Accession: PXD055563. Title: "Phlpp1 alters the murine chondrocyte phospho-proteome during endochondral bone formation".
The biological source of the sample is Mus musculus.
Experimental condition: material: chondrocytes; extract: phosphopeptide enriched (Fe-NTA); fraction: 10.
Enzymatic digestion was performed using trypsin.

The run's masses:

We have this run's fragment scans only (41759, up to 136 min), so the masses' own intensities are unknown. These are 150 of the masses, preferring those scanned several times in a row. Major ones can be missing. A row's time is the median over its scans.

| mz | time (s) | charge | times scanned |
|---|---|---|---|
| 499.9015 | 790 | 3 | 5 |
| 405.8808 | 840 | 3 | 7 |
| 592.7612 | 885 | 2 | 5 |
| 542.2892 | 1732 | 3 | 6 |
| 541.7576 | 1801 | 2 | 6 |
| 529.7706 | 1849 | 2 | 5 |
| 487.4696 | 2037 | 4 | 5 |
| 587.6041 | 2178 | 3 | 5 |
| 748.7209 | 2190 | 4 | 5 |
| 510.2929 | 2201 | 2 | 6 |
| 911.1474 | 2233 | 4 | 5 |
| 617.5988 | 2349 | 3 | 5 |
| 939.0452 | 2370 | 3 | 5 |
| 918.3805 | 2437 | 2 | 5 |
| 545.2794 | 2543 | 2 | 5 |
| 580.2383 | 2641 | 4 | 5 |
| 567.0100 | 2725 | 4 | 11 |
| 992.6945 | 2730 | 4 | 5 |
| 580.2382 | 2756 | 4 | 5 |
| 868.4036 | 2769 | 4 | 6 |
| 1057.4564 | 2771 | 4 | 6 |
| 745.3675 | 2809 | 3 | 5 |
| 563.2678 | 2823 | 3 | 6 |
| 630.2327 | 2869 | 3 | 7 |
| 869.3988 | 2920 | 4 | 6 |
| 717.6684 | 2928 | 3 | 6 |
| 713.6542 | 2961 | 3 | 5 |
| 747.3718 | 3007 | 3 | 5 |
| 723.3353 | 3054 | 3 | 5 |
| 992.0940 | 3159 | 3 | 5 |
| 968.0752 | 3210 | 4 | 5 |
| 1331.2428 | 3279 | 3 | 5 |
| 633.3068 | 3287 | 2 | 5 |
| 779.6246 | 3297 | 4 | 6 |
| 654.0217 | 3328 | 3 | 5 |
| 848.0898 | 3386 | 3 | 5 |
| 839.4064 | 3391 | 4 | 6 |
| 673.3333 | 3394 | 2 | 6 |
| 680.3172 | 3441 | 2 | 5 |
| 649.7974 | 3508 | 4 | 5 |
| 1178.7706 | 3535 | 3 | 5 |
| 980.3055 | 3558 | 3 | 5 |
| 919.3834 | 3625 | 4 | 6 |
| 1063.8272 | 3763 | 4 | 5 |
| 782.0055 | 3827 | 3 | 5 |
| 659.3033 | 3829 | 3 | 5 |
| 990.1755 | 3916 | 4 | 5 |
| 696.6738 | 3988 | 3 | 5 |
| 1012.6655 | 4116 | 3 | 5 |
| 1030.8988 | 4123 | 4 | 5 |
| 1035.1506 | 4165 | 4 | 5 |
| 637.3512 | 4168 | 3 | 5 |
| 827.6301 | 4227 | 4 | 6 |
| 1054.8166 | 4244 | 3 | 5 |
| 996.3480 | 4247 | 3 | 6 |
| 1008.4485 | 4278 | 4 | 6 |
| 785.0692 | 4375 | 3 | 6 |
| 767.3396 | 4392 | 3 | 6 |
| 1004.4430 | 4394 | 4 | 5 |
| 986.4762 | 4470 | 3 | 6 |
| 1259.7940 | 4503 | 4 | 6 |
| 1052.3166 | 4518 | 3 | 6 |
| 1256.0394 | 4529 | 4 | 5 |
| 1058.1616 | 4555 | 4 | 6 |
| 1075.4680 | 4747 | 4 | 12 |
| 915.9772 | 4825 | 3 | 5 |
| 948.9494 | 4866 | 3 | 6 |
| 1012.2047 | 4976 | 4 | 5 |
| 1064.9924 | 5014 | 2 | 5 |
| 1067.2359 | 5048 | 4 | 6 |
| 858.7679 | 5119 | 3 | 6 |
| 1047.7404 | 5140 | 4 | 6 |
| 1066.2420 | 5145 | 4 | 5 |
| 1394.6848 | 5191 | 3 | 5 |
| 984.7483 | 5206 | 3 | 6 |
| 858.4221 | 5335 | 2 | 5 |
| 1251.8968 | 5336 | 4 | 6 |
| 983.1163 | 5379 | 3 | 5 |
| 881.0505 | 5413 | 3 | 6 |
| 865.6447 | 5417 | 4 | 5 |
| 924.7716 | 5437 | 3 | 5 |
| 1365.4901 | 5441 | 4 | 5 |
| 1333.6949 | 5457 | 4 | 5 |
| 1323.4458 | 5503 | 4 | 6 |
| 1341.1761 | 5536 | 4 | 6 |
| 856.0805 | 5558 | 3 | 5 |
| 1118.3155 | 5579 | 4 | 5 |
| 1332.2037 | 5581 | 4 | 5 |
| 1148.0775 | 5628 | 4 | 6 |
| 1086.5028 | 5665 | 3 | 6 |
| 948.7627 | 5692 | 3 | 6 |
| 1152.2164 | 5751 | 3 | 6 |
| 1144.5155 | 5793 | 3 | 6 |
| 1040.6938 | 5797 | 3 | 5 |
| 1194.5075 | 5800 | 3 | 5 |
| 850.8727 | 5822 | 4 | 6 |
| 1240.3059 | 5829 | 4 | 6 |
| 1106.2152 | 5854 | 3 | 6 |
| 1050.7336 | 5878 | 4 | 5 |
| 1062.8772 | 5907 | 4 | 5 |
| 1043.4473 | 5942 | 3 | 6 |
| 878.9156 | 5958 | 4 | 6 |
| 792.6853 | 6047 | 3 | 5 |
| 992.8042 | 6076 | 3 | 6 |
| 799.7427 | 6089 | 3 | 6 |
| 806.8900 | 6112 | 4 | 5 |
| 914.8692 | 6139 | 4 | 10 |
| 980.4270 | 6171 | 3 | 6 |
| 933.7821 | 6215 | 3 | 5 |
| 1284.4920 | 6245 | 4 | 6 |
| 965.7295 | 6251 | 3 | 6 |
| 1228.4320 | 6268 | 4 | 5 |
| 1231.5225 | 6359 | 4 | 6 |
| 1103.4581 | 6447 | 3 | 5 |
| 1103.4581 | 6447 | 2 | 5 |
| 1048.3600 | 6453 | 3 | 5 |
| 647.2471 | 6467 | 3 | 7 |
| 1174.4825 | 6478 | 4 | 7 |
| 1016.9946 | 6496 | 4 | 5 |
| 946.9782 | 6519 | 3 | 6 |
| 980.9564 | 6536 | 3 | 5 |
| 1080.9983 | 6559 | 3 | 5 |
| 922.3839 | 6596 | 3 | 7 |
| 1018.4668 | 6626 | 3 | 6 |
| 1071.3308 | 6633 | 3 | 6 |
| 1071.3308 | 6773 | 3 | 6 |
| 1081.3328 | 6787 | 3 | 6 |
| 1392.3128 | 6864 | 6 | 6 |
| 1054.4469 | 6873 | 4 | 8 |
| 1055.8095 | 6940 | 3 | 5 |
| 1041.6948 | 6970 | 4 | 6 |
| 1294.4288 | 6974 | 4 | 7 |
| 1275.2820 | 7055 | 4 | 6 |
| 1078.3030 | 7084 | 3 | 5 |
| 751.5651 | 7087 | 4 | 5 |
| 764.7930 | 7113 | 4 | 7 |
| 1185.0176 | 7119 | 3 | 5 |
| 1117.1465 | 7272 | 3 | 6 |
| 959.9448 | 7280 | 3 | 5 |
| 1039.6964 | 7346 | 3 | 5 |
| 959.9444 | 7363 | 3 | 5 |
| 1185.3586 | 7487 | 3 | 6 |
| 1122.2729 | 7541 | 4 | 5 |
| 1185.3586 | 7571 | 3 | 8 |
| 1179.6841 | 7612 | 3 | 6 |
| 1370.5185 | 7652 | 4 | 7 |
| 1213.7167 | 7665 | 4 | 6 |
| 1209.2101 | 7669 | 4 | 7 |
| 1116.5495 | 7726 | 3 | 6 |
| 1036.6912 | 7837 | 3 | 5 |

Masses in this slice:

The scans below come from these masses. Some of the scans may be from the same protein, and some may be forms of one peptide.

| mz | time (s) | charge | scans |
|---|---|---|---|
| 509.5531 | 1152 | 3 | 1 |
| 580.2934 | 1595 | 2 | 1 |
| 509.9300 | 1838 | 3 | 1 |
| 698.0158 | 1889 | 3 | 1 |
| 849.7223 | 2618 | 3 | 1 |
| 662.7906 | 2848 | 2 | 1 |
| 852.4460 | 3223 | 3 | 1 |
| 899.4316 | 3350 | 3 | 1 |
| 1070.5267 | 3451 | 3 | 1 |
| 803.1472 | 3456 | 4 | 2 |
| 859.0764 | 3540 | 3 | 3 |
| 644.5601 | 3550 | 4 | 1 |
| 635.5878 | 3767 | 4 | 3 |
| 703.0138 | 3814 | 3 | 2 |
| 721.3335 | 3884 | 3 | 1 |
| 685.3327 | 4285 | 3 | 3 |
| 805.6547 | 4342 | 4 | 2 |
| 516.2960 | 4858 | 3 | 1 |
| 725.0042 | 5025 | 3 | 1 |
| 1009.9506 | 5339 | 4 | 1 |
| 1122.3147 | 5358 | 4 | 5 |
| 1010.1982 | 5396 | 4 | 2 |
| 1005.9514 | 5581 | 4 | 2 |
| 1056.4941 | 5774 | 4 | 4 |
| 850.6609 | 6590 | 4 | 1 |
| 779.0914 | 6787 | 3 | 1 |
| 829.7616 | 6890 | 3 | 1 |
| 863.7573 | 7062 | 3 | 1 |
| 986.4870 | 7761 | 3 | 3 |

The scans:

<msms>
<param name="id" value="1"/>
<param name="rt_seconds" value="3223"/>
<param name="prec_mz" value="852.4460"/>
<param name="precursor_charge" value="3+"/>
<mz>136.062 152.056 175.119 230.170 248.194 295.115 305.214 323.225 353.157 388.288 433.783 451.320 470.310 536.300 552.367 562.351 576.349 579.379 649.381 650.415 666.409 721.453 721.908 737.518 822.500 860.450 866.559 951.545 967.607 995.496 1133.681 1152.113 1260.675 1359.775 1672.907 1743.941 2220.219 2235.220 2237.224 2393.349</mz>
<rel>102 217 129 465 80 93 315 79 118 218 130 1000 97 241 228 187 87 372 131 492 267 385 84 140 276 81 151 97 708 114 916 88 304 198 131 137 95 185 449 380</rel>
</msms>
Explained peaks:
451.320 → y1
579.379 → y2
650.415 → y3
721.453 → y4
822.500 → y5
951.545 → y6
737.518 → b1
866.559 → b2
433.783 → b2 2+
967.607 → b3
562.351 → y2-NH3
1260.675 → y9-CH4SO
1133.681 → b5-H3PO4
1359.775 → b7-H3PO4
305.214 → whole tag
Call: (tmtpro)-K(tmtpro)ETPS(ph)PEM(ox)ETAAQK(tmtpro)
Confidence: 99%
Protein: Unconventional myosin-IXb (Myo9b, Q9QY06)

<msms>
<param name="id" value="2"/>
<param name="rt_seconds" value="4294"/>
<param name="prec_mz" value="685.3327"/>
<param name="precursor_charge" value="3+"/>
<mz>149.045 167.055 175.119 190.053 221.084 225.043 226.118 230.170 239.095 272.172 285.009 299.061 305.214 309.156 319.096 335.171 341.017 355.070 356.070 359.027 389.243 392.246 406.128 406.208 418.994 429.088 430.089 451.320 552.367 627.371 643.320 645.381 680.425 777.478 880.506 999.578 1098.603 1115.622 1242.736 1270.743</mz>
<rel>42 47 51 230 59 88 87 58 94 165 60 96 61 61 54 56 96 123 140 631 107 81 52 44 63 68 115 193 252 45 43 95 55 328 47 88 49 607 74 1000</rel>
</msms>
Explained peaks:
451.320 → y1
552.367 → y2
680.425 → y3
777.478 → y4
389.243 → y4 2+
1242.736 → y9
190.053 → b1
319.096 → b2
406.128 → b3
305.214 → whole tag
Call: (ac)-M(ox)ESPAAS(ph)PPASLPQTK(tmtpro)
Confidence: 85%
Next best: (ac)-M(ox)ESPAASPPAS(ph)LPQTK(tmtpro) [10%]
Protein: Dual specificity mitogen-activated protein kinase kinase 3 (Map2k3, O09110)

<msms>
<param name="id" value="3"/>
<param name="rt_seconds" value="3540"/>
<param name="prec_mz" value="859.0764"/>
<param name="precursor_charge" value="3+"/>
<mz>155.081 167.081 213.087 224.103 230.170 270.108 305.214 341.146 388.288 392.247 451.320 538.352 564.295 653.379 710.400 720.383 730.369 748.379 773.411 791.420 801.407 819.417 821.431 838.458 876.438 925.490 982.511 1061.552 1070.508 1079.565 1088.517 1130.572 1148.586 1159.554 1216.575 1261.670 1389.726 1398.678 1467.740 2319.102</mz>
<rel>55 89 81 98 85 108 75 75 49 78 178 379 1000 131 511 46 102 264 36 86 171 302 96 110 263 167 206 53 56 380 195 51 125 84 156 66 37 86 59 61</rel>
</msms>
Explained peaks:
451.320 → y1
538.352 → y2
653.379 → y3
710.400 → y4
838.458 → y5
925.490 → y6
982.511 → y7
1079.565 → y8
392.247 → b1
564.295 → b3
748.379 → b5
819.417 → b6
876.438 → b7
1088.517 → b9
1159.554 → b10
1216.575 → b11
821.431 → y5-NH3
1061.552 → y8-H2O
1148.586 → y9-H3PO4
1261.670 → y10-H3PO4
1389.726 → y12-H3PO4
730.369 → b5-H2O
801.407 → b6-H2O
1070.508 → b9-H2O
1398.678 → b13-H3PO4
720.383 → a5
791.420 → a6
155.081 → int(GP)
213.087 → int(DP)
270.108 → int(GDP)
341.146 → int(AGPD)
305.214 → whole tag
Call: (tmtpro)-SGDPSAGPDAGLS(ph)PGSQGDSK(tmtpro)
Confidence: 99%
Protein: Unconventional myosin-IXb (Myo9b, Q9QY06)

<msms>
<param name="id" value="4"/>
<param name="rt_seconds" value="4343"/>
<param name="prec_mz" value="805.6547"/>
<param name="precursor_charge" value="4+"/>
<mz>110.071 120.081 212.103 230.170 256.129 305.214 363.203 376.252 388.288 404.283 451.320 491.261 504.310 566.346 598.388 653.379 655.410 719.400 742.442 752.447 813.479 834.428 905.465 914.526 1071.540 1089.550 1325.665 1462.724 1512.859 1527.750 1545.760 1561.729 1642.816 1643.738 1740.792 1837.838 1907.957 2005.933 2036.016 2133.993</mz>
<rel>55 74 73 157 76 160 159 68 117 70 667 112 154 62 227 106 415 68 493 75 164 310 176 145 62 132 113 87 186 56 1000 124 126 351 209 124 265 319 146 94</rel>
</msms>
Explained peaks:
451.320 → y1
598.388 → y2
655.410 → y3
742.442 → y4
813.479 → y5
914.526 → y6
376.252 → b1
504.310 → b2
719.400 → b4
834.428 → b5
905.465 → b6
1325.665 → b10
1462.724 → b11
1643.738 → b12
1740.792 → b13
1837.838 → b14
2005.933 → b16
2133.993 → b17
1089.550 → b8-H2O
1545.760 → b12-H3PO4
1642.816 → b13-H3PO4
1907.957 → b16-H3PO4
2036.016 → b17-H3PO4
363.203 → int(PPPA)
491.261 → int(PPPAQ)
110.071 → immonium H
120.081 → immonium F
305.214 → whole tag
Call: (tmtpro)-AQSQDATTFAHT(ph)PPPAQTATASGFK(tmtpro)
Confidence: 95%
Protein: Histone-lysine N-methyltransferase SETD1B (Setd1b, Q8CFT2)

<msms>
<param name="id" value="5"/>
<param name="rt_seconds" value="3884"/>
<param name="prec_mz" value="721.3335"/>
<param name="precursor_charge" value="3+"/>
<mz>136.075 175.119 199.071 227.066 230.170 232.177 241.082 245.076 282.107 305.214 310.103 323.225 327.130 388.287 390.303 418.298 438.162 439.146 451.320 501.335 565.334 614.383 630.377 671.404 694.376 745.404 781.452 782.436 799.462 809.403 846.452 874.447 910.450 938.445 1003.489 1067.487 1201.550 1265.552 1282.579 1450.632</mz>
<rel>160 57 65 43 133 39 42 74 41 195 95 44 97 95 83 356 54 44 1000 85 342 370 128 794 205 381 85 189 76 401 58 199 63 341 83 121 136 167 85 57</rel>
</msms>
Explained peaks:
451.320 → y1
614.383 → y2
671.404 → y3
799.462 → y4
418.298 → b1
565.334 → b2
694.376 → b3
809.403 → b4
938.445 → b5
1067.487 → b6
781.452 → y4-H2O
782.436 → y4-NH3
501.335 → b2-CH4SO
630.377 → b3-CH4SO
745.404 → b4-CH4SO
874.447 → b5-CH4SO
1003.489 → b6-CH4SO
1265.552 → b8-H3PO4
1450.632 → b10-H3PO4
390.303 → a1
910.450 → a5
227.066 → int(ED-H2O)
245.076 → int(ED)
136.075 → immonium Y
305.214 → whole tag
Call: (tmtpro)-LM(ox)EDEET(ph)DQGYK(tmtpro)
Confidence: 99%
Protein: Coilin (Coil, Q5SU73)

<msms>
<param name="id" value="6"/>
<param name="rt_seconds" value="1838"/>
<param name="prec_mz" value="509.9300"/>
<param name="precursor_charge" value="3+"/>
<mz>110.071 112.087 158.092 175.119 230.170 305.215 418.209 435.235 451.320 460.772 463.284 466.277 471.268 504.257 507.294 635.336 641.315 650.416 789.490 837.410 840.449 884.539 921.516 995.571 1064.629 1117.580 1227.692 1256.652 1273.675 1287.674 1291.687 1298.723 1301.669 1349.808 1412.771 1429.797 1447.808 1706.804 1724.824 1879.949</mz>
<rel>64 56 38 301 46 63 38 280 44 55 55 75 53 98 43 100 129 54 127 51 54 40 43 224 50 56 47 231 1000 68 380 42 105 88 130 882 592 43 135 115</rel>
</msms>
Explained peaks:
175.119 → y1
435.235 → y3
463.284 → b2
789.490 → b5
158.092 → y1-NH3
418.209 → y3-NH3
641.315 → y5-H3PO4
995.571 → b7-H3PO4
504.257 → precursor-NH3 3+
110.071 → immonium H
112.087 → immonium R-NH3
305.215 → whole tag
Call: (tmtpro)-GTLGRHS(ph)PYR
Confidence: 90%
Protein: Abl interactor 2 (Abi2, P62484)

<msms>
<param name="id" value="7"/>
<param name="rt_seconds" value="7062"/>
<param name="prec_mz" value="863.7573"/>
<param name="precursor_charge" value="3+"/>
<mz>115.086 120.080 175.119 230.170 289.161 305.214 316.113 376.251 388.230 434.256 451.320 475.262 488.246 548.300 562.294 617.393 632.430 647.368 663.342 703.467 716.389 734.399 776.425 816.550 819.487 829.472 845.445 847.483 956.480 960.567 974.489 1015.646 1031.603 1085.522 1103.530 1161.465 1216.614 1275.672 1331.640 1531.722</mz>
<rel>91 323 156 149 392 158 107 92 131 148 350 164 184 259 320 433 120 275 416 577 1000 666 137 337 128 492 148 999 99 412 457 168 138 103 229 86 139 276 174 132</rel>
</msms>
Explained peaks:
175.119 → y1
289.161 → y3
388.230 → y4
475.262 → y5
562.294 → y6
663.342 → y7
776.425 → y8
434.256 → b1
548.300 → b2
647.368 → b3
734.399 → b4
847.483 → b5
960.567 → b6
1031.603 → b7
1275.672 → b9
845.445 → y9-H3PO4
974.489 → y10-H3PO4
1103.530 → y11-H3PO4
1216.614 → y12-H3PO4
1331.640 → y13-H3PO4
1531.722 → y15-H3PO4
716.389 → b4-H2O
829.472 → b5-H2O
819.487 → a5
316.113 → int(AED)
305.214 → whole tag
Call: (tmtpro)-ENVSLLAEDLEES(ph)LTSSVGGR
Confidence: 99%
Protein: Nuclear pore complex protein Nup133 (Nup133, Q8R0G9)

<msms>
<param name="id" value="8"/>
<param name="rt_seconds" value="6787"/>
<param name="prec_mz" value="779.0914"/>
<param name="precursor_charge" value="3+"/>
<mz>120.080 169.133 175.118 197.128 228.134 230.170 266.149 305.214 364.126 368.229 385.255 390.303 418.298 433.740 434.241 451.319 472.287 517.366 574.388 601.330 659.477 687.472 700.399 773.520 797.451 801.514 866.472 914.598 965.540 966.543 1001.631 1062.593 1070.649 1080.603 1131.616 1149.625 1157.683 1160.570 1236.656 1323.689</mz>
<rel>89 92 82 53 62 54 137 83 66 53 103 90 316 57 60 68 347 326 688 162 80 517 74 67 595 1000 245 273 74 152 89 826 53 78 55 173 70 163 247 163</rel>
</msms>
Explained peaks:
175.118 → y1
385.255 → y3
472.287 → y4
601.330 → y5
700.399 → y6
797.451 → y7
1160.570 → y10
418.298 → b1
517.366 → b2
574.388 → b3
687.472 → b4
801.514 → b5
914.598 → b6
1001.631 → b7
368.229 → y3-NH3
228.134 → y4-NH3 2+
866.472 → y8-H3PO4
433.740 → y8-H3PO4 2+
965.540 → y9-H3PO4
1062.593 → y10-H3PO4
1149.625 → y11-H3PO4
1236.656 → y12-H3PO4
1323.689 → y13-H3PO4
1070.649 → b8-H2O
1157.683 → b9-H2O
390.303 → a1
659.477 → a4
773.520 → a5
169.133 → int(PV-CO)
197.128 → int(PV)
364.126 → int(PVS(ph))
305.214 → whole tag
434.241 → y8-H3PO4 2+ M+1
Call: (tmtpro)-LVGLNLSSSPVS(ph)PVESPLR
Confidence: 99%
Protein: Spindle and centriole-associated protein 1 (Spice1, Q8C804)

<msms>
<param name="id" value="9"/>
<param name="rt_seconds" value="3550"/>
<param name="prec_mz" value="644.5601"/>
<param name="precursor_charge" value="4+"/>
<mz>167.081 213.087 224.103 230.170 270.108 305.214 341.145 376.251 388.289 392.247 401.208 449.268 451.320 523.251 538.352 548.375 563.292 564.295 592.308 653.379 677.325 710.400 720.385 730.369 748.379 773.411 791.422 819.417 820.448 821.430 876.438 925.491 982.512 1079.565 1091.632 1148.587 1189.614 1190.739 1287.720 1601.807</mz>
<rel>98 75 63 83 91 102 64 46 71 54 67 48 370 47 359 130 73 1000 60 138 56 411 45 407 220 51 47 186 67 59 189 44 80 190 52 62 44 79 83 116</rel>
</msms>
The same neutral mass as scan 3, in a different charge state and at about the same time. Shared peaks include that scan's b7, y1, y2, y3, y4, y6, y7 and y8.
Explained peaks:
451.320 → y1
538.352 → y2
653.379 → y3
710.400 → y4
925.491 → y6
982.512 → y7
1079.565 → y8
392.247 → b1
449.268 → b2
564.295 → b3
748.379 → b5
819.417 → b6
876.438 → b7
820.448 → y5-H2O
821.430 → y5-NH3
1148.587 → y9-H3PO4
1601.807 → y14-H3PO4
730.369 → b5-H2O
720.385 → a5
791.422 → a6
213.087 → int(DP)
270.108 → int(GDP)
341.145 → int(AGPD)
305.214 → whole tag
Call: (tmtpro)-SGDPSAGPDAGLS(ph)PGSQGDSK(tmtpro)
Confidence: 99%
Protein: Unconventional myosin-IXb (Myo9b, Q9QY06)

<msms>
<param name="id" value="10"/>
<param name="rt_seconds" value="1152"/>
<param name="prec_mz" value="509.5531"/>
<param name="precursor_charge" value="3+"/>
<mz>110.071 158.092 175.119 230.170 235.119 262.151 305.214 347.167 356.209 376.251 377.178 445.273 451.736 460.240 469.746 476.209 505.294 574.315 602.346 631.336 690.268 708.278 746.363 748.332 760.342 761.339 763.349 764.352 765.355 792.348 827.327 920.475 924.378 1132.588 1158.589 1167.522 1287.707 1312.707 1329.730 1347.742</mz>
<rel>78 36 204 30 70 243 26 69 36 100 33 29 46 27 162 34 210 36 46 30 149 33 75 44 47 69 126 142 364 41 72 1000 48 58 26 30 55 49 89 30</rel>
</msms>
Explained peaks:
175.119 → y1
262.151 → y2
377.178 → y3
376.251 → b1
505.294 → b2
602.346 → b3
158.092 → y1-NH3
690.268 → y6-H3PO4
827.327 → y7-H3PO4
924.378 → y8-H3PO4
1167.522 → b8-H3PO4
110.071 → immonium H
305.214 → whole tag
Call: (tmtpro)-AEPHS(ph)EDDSR
Confidence: 99%
Protein: Sterile alpha motif domain-containing protein 14 (Samd14, Q8K070)

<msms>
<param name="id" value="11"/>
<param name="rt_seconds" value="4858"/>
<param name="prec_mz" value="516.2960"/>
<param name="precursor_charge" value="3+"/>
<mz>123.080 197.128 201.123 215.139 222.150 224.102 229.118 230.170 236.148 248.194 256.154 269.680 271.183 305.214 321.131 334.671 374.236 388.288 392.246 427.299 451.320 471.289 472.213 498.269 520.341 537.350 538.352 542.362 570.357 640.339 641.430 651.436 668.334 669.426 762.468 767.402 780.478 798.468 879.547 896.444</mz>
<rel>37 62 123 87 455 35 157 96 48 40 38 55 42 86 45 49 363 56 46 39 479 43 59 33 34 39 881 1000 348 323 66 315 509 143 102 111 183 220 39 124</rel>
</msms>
Explained peaks:
451.320 → y1
538.352 → y2
269.680 → y2 2+
651.436 → y3
780.478 → y4
879.547 → y5
472.213 → b1
668.334 → b3
767.402 → b4
896.444 → b5
520.341 → y2-H2O
762.468 → y4-H2O
471.289 → b2-H3PO4
570.357 → b3-H3PO4
669.426 → b4-H3PO4
798.468 → b5-H3PO4
640.339 → a3
197.128 → int(PV)
201.123 → int(LS)
229.118 → int(VE)
305.214 → whole tag
Call: (tmtpro)-S(ph)PVVELSK(tmtpro)
Confidence: 99%
Protein: Beta-adrenergic receptor kinase 1 (Grk2, Q99MK8)

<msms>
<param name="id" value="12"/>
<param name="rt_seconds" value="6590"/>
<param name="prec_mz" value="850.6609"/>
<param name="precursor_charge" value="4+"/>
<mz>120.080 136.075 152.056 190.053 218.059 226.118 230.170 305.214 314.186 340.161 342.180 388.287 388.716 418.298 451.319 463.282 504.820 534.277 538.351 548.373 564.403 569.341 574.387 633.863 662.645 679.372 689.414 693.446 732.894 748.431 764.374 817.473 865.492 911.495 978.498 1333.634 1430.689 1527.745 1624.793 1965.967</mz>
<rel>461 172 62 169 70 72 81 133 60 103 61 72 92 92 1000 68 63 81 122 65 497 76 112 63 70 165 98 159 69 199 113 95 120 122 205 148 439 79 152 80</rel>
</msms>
Explained peaks:
978.498 → y10
1333.634 → y13
1430.689 → y14
1527.745 → y15
764.374 → y15 2+
1624.793 → y16
1965.967 → y19
463.282 → b2
679.372 → b4-H3PO4
342.180 → int(PPF)
120.080 → immonium F
136.075 → immonium Y
305.214 → whole tag
Call: (tmtpro)-SAFS(ph)PYQTPAPPFPPPPEEPTATAAFGSR
Confidence: 90%
Protein: Histone-lysine N-methyltransferase SETD1B (Setd1b, Q8CFT2)

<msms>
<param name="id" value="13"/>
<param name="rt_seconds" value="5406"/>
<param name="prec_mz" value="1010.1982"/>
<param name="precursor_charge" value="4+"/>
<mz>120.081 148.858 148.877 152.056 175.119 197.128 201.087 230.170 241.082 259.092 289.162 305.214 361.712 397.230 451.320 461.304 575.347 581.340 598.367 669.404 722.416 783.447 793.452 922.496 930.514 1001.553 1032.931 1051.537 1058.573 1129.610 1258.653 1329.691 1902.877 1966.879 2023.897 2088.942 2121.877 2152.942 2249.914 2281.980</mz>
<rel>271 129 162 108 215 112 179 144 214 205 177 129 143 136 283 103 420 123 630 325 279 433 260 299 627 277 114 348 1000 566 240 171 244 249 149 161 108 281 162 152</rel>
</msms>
Explained peaks:
175.119 → y1
289.162 → y2
598.367 → y5
669.404 → y6
783.447 → y7
930.514 → y8
1001.553 → y9
1058.573 → y10
1129.610 → y11
1258.653 → y12
1329.691 → y13
2088.942 → y20
461.304 → b2
575.347 → b3
722.416 → b4
793.452 → b5
922.496 → b6
1051.537 → b7
1032.931 → b15 2+
2121.877 → b16
581.340 → y5-NH3
1966.879 → b15-H3PO4
2023.897 → b16-H3PO4
2152.942 → b17-H3PO4
2281.980 → b18-H3PO4
197.128 → int(PV)
201.087 → int(AE)
241.082 → int(EE-H2O)
259.092 → int(EE)
120.081 → immonium F
305.214 → whole tag
Call: (tmtpro)-GVNFAEEPM(ox)RSDS(ph)EN(deam)GEEEEAAEAGAFNAPVINR
Confidence: 90%
Protein: cAMP-dependent protein kinase type II-beta regulatory subunit (Prkar2b, P31324)

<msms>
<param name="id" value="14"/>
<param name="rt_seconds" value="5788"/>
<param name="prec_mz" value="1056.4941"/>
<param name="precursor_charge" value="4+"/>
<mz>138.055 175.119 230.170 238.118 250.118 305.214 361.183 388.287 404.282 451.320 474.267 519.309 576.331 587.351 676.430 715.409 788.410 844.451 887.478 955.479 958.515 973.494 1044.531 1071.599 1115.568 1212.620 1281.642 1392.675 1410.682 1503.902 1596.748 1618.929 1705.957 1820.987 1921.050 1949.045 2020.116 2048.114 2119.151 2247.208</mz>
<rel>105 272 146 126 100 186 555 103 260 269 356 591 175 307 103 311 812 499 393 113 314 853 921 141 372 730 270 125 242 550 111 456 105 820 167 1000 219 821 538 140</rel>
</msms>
Explained peaks:
175.119 → y1
361.183 → y3
474.267 → y4
587.351 → y5
715.409 → y6
844.451 → y7
973.494 → y8
1044.531 → y9
1115.568 → y10
1212.620 → y11
404.282 → b1
519.309 → b2
576.331 → b3
788.410 → b5
887.478 → b6
958.515 → b7
1071.599 → b8
1503.902 → b9
1618.929 → b10
1705.957 → b11
1820.987 → b12
1949.045 → b13
2048.114 → b14
2119.151 → b15
2247.208 → b16
955.479 → y8-H2O
1281.642 → y12-H3PO4
1410.682 → y13-H3PO4
1596.748 → y15-H3PO4
1921.050 → a13
2020.116 → a14
305.214 → whole tag
Call: (tmtpro)-VDGPDVALK(tmtpro)DSDQVAQS(ph)DGEES(ph)PAAEEQLLGER
Confidence: 99%
Protein: Protein transport protein Sec31A (Sec31a, Q3UPL0)

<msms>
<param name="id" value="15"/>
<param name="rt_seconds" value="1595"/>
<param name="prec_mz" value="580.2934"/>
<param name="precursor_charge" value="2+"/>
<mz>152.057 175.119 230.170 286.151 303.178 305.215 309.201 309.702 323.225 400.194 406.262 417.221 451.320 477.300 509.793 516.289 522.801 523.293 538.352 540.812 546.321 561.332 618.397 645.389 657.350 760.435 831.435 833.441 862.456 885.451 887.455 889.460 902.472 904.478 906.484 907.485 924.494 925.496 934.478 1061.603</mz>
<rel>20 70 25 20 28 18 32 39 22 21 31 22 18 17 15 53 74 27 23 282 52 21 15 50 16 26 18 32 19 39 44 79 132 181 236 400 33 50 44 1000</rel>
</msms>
Explained peaks:
175.119 → y1
303.178 → y2
417.221 → y3
516.289 → y4
406.262 → b1
477.300 → b2
286.151 → y2-NH3
400.194 → y3-NH3
546.321 → b3-H3PO4
645.389 → b4-H3PO4
305.215 → whole tag
Call: (tmtpro)-TAS(ph)VNQR
Confidence: 90%
Protein: Abl interactor 2 (Abi2, P62484)

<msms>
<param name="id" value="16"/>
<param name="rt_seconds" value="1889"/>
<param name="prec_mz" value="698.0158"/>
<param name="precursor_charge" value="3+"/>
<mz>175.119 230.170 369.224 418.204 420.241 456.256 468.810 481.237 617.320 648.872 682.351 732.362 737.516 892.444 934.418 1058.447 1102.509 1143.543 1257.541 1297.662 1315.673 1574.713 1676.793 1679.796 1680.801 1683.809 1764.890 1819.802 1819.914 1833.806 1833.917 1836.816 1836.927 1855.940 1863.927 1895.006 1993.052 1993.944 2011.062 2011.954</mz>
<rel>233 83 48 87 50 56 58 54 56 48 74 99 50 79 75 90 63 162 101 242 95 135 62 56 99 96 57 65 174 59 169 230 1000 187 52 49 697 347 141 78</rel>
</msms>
Explained peaks:
175.119 → y1
418.204 → y4
737.516 → b1
468.810 → b3 2+
1058.447 → y11-H3PO4
1257.541 → y13-H3PO4
1819.914 → b13-H3PO4
Call: (tmtpro)-K(tmtpro)AQGGQAS(ph)EEGADR
Confidence: 90%
Protein: Cell growth-regulating nucleolar protein (Lyar, Q08288)

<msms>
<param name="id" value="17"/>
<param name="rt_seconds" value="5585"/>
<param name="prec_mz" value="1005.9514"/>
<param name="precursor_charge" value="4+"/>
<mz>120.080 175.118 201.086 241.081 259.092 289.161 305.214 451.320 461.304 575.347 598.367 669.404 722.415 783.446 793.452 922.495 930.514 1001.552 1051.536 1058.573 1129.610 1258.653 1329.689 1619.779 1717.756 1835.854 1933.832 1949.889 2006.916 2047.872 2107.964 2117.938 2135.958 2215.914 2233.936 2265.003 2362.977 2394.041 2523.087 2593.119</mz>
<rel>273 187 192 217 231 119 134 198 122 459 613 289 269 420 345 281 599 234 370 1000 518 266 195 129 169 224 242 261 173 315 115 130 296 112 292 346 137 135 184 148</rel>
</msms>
Relative to scan 13, the neutral mass is about 16.99 Da lighter. The peaks in common include scan 13's y6, y7, y8, y9, y10, y11, y12 and y13.
Explained peaks:
175.118 → y1
289.161 → y2
598.367 → y5
669.404 → y6
783.446 → y7
930.514 → y8
1001.552 → y9
1058.573 → y10
1129.610 → y11
1258.653 → y12
1329.689 → y13
461.304 → b2
575.347 → b3
722.415 → b4
793.452 → b5
922.495 → b6
1051.536 → b7
1717.756 → b12
1933.832 → b14
2047.872 → b15
2233.936 → b17
2362.977 → b18
1619.779 → b12-H3PO4
1835.854 → b14-H3PO4
1949.889 → b15-H3PO4
2006.916 → b16-H3PO4
2135.958 → b17-H3PO4
2215.914 → b17-H2O
2265.003 → b18-H3PO4
2394.041 → b19-H3PO4
2523.087 → b20-H3PO4
201.086 → int(AE)
241.081 → int(EE-H2O)
259.092 → int(EE)
120.080 → immonium F
305.214 → whole tag
Call: (tmtpro)-GVNFAEEPMRS(ph)DSENGEEEEAAEAGAFNAPVINR
Confidence: 75%
Next best: (tmtpro)-GVNFAEEPMRSDS(ph)ENGEEEEAAEAGAFNAPVINR [20%]
Protein: cAMP-dependent protein kinase type II-beta regulatory subunit (Prkar2b, P31324)

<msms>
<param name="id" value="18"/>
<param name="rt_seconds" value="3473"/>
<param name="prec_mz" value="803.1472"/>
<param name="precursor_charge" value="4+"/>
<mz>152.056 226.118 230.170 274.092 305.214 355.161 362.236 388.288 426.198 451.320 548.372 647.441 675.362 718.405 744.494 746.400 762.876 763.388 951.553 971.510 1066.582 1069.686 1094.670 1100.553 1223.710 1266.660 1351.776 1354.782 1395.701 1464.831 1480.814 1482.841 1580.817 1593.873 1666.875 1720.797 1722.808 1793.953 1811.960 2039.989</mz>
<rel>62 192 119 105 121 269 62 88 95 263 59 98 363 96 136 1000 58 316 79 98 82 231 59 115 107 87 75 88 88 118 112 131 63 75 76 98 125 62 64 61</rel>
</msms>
Explained peaks:
451.320 → y1
1069.686 → y4
1580.817 → y9
362.236 → b1
675.362 → b4
746.400 → b5
971.510 → b7
1100.553 → b8
1354.782 → y7-H3PO4
1482.841 → y9-H3PO4
1811.960 → y12-H3PO4
718.405 → a5
226.118 → int(PQ)
355.161 → int(PQE)
426.198 → int(EAPQ)
305.214 → whole tag
Call: (tmtpro)-GPSEAPQEAEAEEGATS(ph)DGEK(tmtpro)K(tmtpro)
Confidence: 55%
Next best: (tmtpro)-GPSEAPQEAEAEEGAT(ph)SDGEK(tmtpro)K(tmtpro) [35%]
Protein: A-kinase anchor protein 12 (Akap12, Q9WTQ5)

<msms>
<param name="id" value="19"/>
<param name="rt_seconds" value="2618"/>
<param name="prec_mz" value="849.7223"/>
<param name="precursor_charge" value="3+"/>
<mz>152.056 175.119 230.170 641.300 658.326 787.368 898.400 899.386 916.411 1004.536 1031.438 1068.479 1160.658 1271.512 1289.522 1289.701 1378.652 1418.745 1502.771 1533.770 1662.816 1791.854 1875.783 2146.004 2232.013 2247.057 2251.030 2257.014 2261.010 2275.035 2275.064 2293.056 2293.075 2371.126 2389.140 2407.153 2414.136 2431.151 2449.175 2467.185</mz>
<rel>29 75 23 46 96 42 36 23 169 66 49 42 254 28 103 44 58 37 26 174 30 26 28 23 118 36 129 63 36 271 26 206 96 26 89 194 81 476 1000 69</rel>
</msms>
Explained peaks:
175.119 → y1
1160.658 → b8
1289.701 → b9
1418.745 → b10
1533.770 → b11
1662.816 → b12
1791.854 → b13
658.326 → y5-H3PO4
787.368 → y6-H3PO4
916.411 → y7-H3PO4
1031.438 → y8-H3PO4
1289.522 → y10-H3PO4
1875.783 → y16-H3PO4
2146.004 → b16-H3PO4
2275.064 → b17-H3PO4
Call: (tmtpro)-LRPSTSVDEEDEES(ph)ERER
Confidence: 99%
Protein: Histone-lysine N-methyltransferase SETD1B (Setd1b, Q8CFT2)

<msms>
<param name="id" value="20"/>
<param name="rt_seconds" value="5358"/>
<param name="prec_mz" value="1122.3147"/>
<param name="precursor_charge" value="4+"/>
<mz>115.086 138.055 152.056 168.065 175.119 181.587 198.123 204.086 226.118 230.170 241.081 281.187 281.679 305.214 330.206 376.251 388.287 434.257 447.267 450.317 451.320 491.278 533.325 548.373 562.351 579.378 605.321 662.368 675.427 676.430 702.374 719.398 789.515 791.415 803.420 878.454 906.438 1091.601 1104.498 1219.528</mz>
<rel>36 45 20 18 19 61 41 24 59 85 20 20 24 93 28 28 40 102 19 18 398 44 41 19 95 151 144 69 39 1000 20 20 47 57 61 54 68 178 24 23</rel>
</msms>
Explained peaks: no ion series assigned
Call: unidentified

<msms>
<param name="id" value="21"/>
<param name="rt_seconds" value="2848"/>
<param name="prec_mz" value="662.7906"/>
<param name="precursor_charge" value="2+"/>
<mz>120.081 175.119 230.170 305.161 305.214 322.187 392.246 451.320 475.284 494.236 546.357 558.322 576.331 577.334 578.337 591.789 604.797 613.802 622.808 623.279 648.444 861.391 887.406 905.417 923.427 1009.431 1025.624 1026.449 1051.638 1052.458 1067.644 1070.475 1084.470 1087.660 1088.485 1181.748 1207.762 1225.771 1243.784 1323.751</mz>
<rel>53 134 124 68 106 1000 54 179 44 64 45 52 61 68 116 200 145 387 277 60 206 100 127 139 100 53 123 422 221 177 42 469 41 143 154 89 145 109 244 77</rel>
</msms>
Explained peaks:
175.119 → y1
322.187 → y2
494.236 → y4
623.279 → y5
305.161 → y2-NH3
475.284 → b2-H3PO4
905.417 → b6-H3PO4
613.802 → precursor-H3PO4 2+
120.081 → immonium F
305.214 → whole tag
Call: (tmtpro)-TS(ph)EEGDFR
Confidence: 55%
Next best: (tmtpro)-T(ph)SEEGDFR [45%]
Protein: Junctional adhesion molecule C (Jam3, Q9D8B7)

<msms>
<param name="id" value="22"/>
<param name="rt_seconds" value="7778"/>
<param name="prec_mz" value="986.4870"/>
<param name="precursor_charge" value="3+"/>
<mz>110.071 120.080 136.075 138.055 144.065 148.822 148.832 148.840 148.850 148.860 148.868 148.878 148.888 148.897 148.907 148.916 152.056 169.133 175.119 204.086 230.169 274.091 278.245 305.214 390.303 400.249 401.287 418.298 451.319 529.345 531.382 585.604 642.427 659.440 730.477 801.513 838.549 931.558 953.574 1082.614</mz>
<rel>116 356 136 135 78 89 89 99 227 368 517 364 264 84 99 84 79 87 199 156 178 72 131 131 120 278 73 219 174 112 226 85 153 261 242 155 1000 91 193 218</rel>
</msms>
Explained peaks:
175.119 → y1
401.287 → y3
529.345 → y4
642.427 → y5
838.549 → y7
953.574 → y8
1082.614 → y9
418.298 → b1
531.382 → b2
659.440 → b3
730.477 → b4
801.513 → b5
390.303 → a1
120.080 → immonium F
305.214 → whole tag
Call: (tmtpro)-LLQAAEDS(ph)DGSEFQEDPVLQLLR
Confidence: 70%
Next best: (tmtpro)-LLQAAEDSDGS(ph)EFQEDPVLQLLR [30%]
Protein: Proline and serine-rich protein 3 (Proser3, Q7TSA6)

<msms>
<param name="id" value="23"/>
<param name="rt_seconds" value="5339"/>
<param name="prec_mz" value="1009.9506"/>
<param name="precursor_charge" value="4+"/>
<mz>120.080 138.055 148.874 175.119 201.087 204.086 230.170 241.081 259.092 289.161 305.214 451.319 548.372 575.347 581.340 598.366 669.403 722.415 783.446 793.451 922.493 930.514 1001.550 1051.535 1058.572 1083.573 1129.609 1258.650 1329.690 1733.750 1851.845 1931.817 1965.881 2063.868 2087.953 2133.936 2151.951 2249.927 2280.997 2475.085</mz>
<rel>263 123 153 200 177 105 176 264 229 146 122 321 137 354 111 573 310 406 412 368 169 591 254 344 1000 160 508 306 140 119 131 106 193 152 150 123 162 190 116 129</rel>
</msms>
Relative to scan 13, the neutral mass is about 0.99 Da lighter. Shared peaks include scan 13's y6, y7, y8, y9, y10, y11, y12 and y13. Moved by the same mass: scan 13's y20 to 2087.953.
Explained peaks:
175.119 → y1
289.161 → y2
598.366 → y5
669.403 → y6
783.446 → y7
930.514 → y8
1001.550 → y9
1058.572 → y10
1129.609 → y11
1258.650 → y12
1329.690 → y13
2087.953 → y20
575.347 → b3
722.415 → b4
793.451 → b5
922.493 → b6
1051.535 → b7
1733.750 → b12
2063.868 → b15
2249.927 → b17
581.340 → y5-NH3
1851.845 → b14-H3PO4
1965.881 → b15-H3PO4
2151.951 → b17-H3PO4
2280.997 → b18-H3PO4
201.087 → int(AE)
241.081 → int(EE-H2O)
259.092 → int(EE)
120.080 → immonium F
305.214 → whole tag
Call: (tmtpro)-GVNFAEEPM(ox)RS(ph)DSENGEEEEAAEAGAFNAPVINR
Confidence: 80%
Next best: (tmtpro)-GVNFAEEPM(ox)RSDS(ph)ENGEEEEAAEAGAFNAPVINR [20%]
Protein: cAMP-dependent protein kinase type II-beta regulatory subunit (Prkar2b, P31324)

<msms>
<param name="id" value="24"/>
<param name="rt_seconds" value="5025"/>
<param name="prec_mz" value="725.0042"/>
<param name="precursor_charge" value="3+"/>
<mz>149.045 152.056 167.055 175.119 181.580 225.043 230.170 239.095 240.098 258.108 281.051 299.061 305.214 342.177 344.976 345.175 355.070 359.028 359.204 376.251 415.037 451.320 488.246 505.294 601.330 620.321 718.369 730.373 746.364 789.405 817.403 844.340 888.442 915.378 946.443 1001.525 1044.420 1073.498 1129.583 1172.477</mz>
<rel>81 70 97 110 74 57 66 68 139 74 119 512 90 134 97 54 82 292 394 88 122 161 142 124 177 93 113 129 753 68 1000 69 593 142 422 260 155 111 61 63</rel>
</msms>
Explained peaks:
175.119 → y1
359.204 → y3
488.246 → y4
601.330 → y5
730.373 → y6
817.403 → y7
888.442 → y8
1001.525 → y9
1129.583 → y10
376.251 → b1
505.294 → b2
620.321 → b3
844.340 → b5
915.378 → b6
1044.420 → b7
1172.477 → b8
342.177 → y3-NH3
746.364 → b5-H3PO4
946.443 → b7-H3PO4
240.098 → int(EQ-H2O)
258.108 → int(EQ)
305.214 → whole tag
Call: (tmtpro)-AEDS(ph)GAEQLASEIEPSR
Confidence: 99%
Protein: A-kinase anchor protein 12 (Akap12, Q9WTQ5)

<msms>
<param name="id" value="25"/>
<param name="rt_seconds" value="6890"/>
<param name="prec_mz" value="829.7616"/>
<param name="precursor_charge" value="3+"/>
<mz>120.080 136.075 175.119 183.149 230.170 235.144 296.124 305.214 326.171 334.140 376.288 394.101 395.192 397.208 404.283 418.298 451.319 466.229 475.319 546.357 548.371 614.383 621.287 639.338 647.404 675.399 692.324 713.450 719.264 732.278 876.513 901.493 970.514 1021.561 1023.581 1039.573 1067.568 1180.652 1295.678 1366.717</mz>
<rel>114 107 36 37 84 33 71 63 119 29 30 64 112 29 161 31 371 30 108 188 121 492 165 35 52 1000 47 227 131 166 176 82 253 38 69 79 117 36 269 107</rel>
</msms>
Explained peaks:
451.319 → y1
614.383 → y2
713.450 → y3
876.513 → y4
1023.581 → y5
404.283 → b1
475.319 → b2
546.357 → b3
675.399 → b4
901.493 → b6
970.514 → b7-H3PO4
1067.568 → b8-H3PO4
1180.652 → b9-H3PO4
1295.678 → b10-H3PO4
1366.717 → b11-H3PO4
376.288 → a1
647.404 → a4
326.171 → int(PLD)
334.140 → int(DAF)
394.101 → int(PES(ph))
397.208 → int(PLDA)
719.264 → int(PES(ph)PLD)
120.080 → immonium F
136.075 → immonium Y
305.214 → whole tag
Call: (tmtpro)-VAAEPES(ph)PLDAFYVYK(tmtpro)
Confidence: 99%
Protein: Probable ATP-dependent RNA helicase DDX59 (Ddx59, Q9DBN9)

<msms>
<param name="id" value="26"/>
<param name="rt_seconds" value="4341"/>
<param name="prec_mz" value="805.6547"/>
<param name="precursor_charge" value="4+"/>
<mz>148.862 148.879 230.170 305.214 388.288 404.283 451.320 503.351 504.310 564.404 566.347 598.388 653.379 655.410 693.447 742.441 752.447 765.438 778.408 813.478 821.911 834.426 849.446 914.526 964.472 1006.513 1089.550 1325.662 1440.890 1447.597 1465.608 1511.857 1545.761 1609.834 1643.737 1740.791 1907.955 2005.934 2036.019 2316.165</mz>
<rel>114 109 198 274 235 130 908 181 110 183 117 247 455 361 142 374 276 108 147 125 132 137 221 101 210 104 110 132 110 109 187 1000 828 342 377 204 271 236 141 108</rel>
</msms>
Same precursor as scan 4 and at about the same time. Shared peaks include scan 4's b13, b16, y1, y2, y3, y4, y5 and y6.
Explained peaks:
451.320 → y1
598.388 → y2
655.410 → y3
742.441 → y4
813.478 → y5
914.526 → y6
504.310 → b2
834.426 → b5
1006.513 → b7
1325.662 → b10
1643.737 → b12
1740.791 → b13
2005.934 → b16
1089.550 → b8-H2O
1545.761 → b12-H3PO4
821.911 → b13-H3PO4 2+
1907.955 → b16-H3PO4
2036.019 → b17-H3PO4
305.214 → whole tag
Call: (tmtpro)-AQSQDATTFAHT(ph)PPPAQTATASGFK(tmtpro)
Confidence: 90%
Next best: (tmtpro)-AQSQDATT(ph)FAHTPPPAQTATASGFK(tmtpro) [5%]
Protein: Histone-lysine N-methyltransferase SETD1B (Setd1b, Q8CFT2)

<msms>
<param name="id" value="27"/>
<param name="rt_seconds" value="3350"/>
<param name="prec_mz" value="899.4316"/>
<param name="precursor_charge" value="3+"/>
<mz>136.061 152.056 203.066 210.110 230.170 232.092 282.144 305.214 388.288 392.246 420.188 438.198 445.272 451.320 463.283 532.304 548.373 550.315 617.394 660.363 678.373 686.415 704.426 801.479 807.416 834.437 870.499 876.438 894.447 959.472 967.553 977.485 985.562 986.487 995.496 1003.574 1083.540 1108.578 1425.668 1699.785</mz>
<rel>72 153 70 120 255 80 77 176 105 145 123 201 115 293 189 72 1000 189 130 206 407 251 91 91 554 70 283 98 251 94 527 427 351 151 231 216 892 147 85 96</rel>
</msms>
Explained peaks:
451.320 → y1
548.373 → y2
986.487 → y6
1083.540 → y7
392.246 → b1
463.283 → b2
550.315 → b3
678.373 → b4
807.416 → b5
894.447 → b6
995.496 → b7
1108.578 → b8
1425.668 → b11
617.394 → y3-H3PO4
704.426 → y4-H3PO4
985.562 → y7-H3PO4
445.272 → b2-H2O
532.304 → b3-H2O
660.363 → b4-H2O
876.438 → b6-H2O
977.485 → b7-H2O
203.066 → int(SD)
282.144 → int(PPS)
305.214 → whole tag
Call: (tmtpro)-SASQESTLSDDSTPPSSS(ph)PK(tmtpro)
Confidence: 95%
Protein: Sterile alpha motif domain-containing protein 14 (Samd14, Q8K070)

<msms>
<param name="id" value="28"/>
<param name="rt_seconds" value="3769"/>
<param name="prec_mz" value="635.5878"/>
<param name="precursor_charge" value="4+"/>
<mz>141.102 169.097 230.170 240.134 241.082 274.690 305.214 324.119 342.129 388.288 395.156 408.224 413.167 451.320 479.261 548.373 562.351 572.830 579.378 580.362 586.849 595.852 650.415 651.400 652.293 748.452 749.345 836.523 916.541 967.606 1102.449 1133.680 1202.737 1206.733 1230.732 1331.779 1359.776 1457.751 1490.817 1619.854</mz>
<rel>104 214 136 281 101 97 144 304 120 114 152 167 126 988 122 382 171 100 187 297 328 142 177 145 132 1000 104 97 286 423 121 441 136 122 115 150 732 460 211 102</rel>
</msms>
Against scan 1, this peptide measures about 15.99 Da lighter. Recurring here: that scan's b3, y1, y2 and y3.
Explained peaks:
451.320 → y1
579.378 → y2
650.415 → y3
967.606 → b3
1457.751 → b7
562.351 → y2-NH3
1133.680 → b5-H3PO4
1230.732 → b6-H3PO4
1359.776 → b7-H3PO4
1490.817 → b8-H3PO4
1619.854 → b9-H3PO4
305.214 → whole tag
Call: (tmtpro)-K(tmtpro)ETPS(ph)PEMETAAQK(tmtpro)
Confidence: 98%
Protein: Unconventional myosin-IXb (Myo9b, Q9QY06)

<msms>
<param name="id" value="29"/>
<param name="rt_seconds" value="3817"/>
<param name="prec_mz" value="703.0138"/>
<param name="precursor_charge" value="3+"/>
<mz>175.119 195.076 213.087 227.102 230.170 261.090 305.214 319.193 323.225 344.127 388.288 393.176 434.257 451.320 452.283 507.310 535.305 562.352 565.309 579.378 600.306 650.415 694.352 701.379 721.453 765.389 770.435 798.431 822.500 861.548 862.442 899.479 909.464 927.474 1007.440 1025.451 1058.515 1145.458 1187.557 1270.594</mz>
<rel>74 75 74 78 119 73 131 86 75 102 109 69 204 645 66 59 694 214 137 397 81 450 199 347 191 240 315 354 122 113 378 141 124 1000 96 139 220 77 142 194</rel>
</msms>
Compared with scan 28, the neutral mass is about 432.30 Da lighter. Recurring here: that scan's y1, y2 and y3. Shifted by that mass: scan 28's b3 to 535.305 (b2 here), b7 to 1025.451 (b6 here).
Explained peaks:
451.320 → y1
579.378 → y2
650.415 → y3
721.453 → y4
822.500 → y5
434.257 → b1
535.305 → b2
1025.451 → b6
562.352 → y2-NH3
701.379 → b4-H3PO4
798.431 → b5-H3PO4
927.474 → b6-H3PO4
1007.440 → b6-H2O
1058.515 → b7-H3PO4
1187.557 → b8-H3PO4
507.310 → a2
227.102 → int(PE)
261.090 → int(EM)
305.214 → whole tag
Call: (tmtpro)-ETPS(ph)PEMETAAQK(tmtpro)
Confidence: 98%
Protein: Unconventional myosin-IXb (Myo9b, Q9QY06)

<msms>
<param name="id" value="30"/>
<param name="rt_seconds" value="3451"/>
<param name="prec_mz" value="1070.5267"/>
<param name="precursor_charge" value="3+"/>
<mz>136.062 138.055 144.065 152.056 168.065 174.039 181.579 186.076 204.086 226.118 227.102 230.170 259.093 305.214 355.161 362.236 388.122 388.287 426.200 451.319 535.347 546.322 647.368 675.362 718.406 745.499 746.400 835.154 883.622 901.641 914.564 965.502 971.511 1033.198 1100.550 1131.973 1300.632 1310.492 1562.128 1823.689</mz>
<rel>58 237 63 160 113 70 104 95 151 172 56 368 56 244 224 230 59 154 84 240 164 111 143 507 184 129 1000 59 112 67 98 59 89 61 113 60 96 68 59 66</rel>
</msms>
Explained peaks:
451.319 → y1
883.622 → y2
535.347 → y4 2+
362.236 → b1
546.322 → b3
675.362 → b4
746.400 → b5
971.511 → b7
1100.550 → b8
1300.632 → b10
647.368 → a4
718.406 → a5
226.118 → int(PQ)
259.093 → int(EE)
355.161 → int(PQE)
426.200 → int(EAPQ)
305.214 → whole tag
Call: (tmtpro)-GPSEAPQEAEAEEGATS(ph)DGEK(tmtpro)K(tmtpro)
Confidence: 55%
Next best: (tmtpro)-GPSEAPQEAEAEEGAT(ph)SDGEK(tmtpro)K(tmtpro) [35%]
Protein: A-kinase anchor protein 12 (Akap12, Q9WTQ5)

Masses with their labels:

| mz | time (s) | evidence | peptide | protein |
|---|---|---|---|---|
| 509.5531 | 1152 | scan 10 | (tmtpro)-AEPHS(ph)EDDSR | Samd14 |
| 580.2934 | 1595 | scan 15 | (tmtpro)-TAS(ph)VNQR | Abi2 |
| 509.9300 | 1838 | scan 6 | (tmtpro)-GTLGRHS(ph)PYR | Abi2 |
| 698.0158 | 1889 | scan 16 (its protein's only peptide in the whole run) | (tmtpro)-K(tmtpro)AQGGQAS(ph)EEGADR | Lyar (rests on one peptide) |
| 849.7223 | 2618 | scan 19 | (tmtpro)-LRPSTSVDEEDEES(ph)ERER | Setd1b |
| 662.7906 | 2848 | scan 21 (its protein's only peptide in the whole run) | (tmtpro)-TS(ph)EEGDFR (site uncertain) | Jam3 (rests on one peptide) |
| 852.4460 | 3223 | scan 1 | (tmtpro)-K(tmtpro)ETPS(ph)PEM(ox)ETAAQK(tmtpro) | Myo9b |
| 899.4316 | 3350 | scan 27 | (tmtpro)-SASQESTLSDDSTPPSSS(ph)PK(tmtpro) | Samd14 |
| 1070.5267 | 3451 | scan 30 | (tmtpro)-GPSEAPQEAEAEEGATS(ph)DGEK(tmtpro)K(tmtpro) (site uncertain) | Akap12 |
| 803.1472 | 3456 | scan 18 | (tmtpro)-GPSEAPQEAEAEEGATS(ph)DGEK(tmtpro)K(tmtpro) (site uncertain) | Akap12 |
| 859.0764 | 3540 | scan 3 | (tmtpro)-SGDPSAGPDAGLS(ph)PGSQGDSK(tmtpro) | Myo9b |
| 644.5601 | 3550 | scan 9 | (tmtpro)-SGDPSAGPDAGLS(ph)PGSQGDSK(tmtpro) | Myo9b |
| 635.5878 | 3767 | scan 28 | (tmtpro)-K(tmtpro)ETPS(ph)PEMETAAQK(tmtpro) | Myo9b |
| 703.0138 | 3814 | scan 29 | (tmtpro)-ETPS(ph)PEMETAAQK(tmtpro) | Myo9b |
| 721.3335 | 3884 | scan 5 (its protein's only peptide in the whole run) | (tmtpro)-LM(ox)EDEET(ph)DQGYK(tmtpro) | Coil (rests on one peptide) |
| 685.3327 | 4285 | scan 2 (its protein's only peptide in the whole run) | (ac)-M(ox)ESPAAS(ph)PPASLPQTK(tmtpro) (site uncertain) | Map2k3 (rests on one peptide) |
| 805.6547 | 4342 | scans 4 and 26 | (tmtpro)-AQSQDATTFAHT(ph)PPPAQTATASGFK(tmtpro) | Setd1b |
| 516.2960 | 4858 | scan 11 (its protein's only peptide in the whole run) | (tmtpro)-S(ph)PVVELSK(tmtpro) | Grk2 (rests on one peptide) |
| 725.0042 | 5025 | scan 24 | (tmtpro)-AEDS(ph)GAEQLASEIEPSR | Akap12 |
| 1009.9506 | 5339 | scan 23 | (tmtpro)-GVNFAEEPM(ox)RS(ph)DSENGEEEEAAEAGAFNAPVINR (site uncertain) | Prkar2b |
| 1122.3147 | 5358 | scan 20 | unlabelled | - |
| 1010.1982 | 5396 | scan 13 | (tmtpro)-GVNFAEEPM(ox)RSDS(ph)EN(deam)GEEEEAAEAGAFNAPVINR | Prkar2b |
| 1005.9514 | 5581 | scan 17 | (tmtpro)-GVNFAEEPMRS(ph)DSENGEEEEAAEAGAFNAPVINR (site uncertain) | Prkar2b |
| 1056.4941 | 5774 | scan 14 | (tmtpro)-VDGPDVALK(tmtpro)DSDQVAQS(ph)DGEES(ph)PAAEEQLLGER | Sec31a |
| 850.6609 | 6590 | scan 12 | (tmtpro)-SAFS(ph)PYQTPAPPFPPPPEEPTATAAFGSR | Setd1b |
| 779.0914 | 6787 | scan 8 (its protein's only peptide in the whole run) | (tmtpro)-LVGLNLSSSPVS(ph)PVESPLR | Spice1 (rests on one peptide) |
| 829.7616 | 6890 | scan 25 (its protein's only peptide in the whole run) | (tmtpro)-VAAEPES(ph)PLDAFYVYK(tmtpro) | Ddx59 (rests on one peptide) |
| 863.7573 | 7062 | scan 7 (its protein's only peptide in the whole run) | (tmtpro)-ENVSLLAEDLEES(ph)LTSSVGGR | Nup133 (rests on one peptide) |
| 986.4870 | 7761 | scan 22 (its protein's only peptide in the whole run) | (tmtpro)-LLQAAEDS(ph)DGSEFQEDPVLQLLR (site uncertain) | Proser3 (rests on one peptide) |

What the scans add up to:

- Scans 1, 3, 9, 28 and 29: 3 peptides of Unconventional myosin-IXb (Myo9b, Q9QY06). These scans cover residues 1109-1122 and 1359-1379 of its 2114 residues.
- Scans 4, 12, 19 and 26: 3 peptides of Histone-lysine N-methyltransferase SETD1B (Setd1b, Q8CFT2). These scans cover residues 361-414 and 972-989 of its 1985 residues.
- Scans 6 and 15: 2 peptides of Abl interactor 2 (Abi2, P62484). These scans cover residues 184-193 and 225-231 of its 446 residues.
- Scans 10 and 27: 2 peptides of Sterile alpha motif domain-containing protein 14 (Samd14, Q8K070). These scans cover residues 161-170 and 271-290 of its 417 residues.
- Scans 18, 24 and 30: 2 peptides of A-kinase anchor protein 12 (Akap12, Q9WTQ5). These scans cover residues 568-589 and 764-780 of its 1684 residues.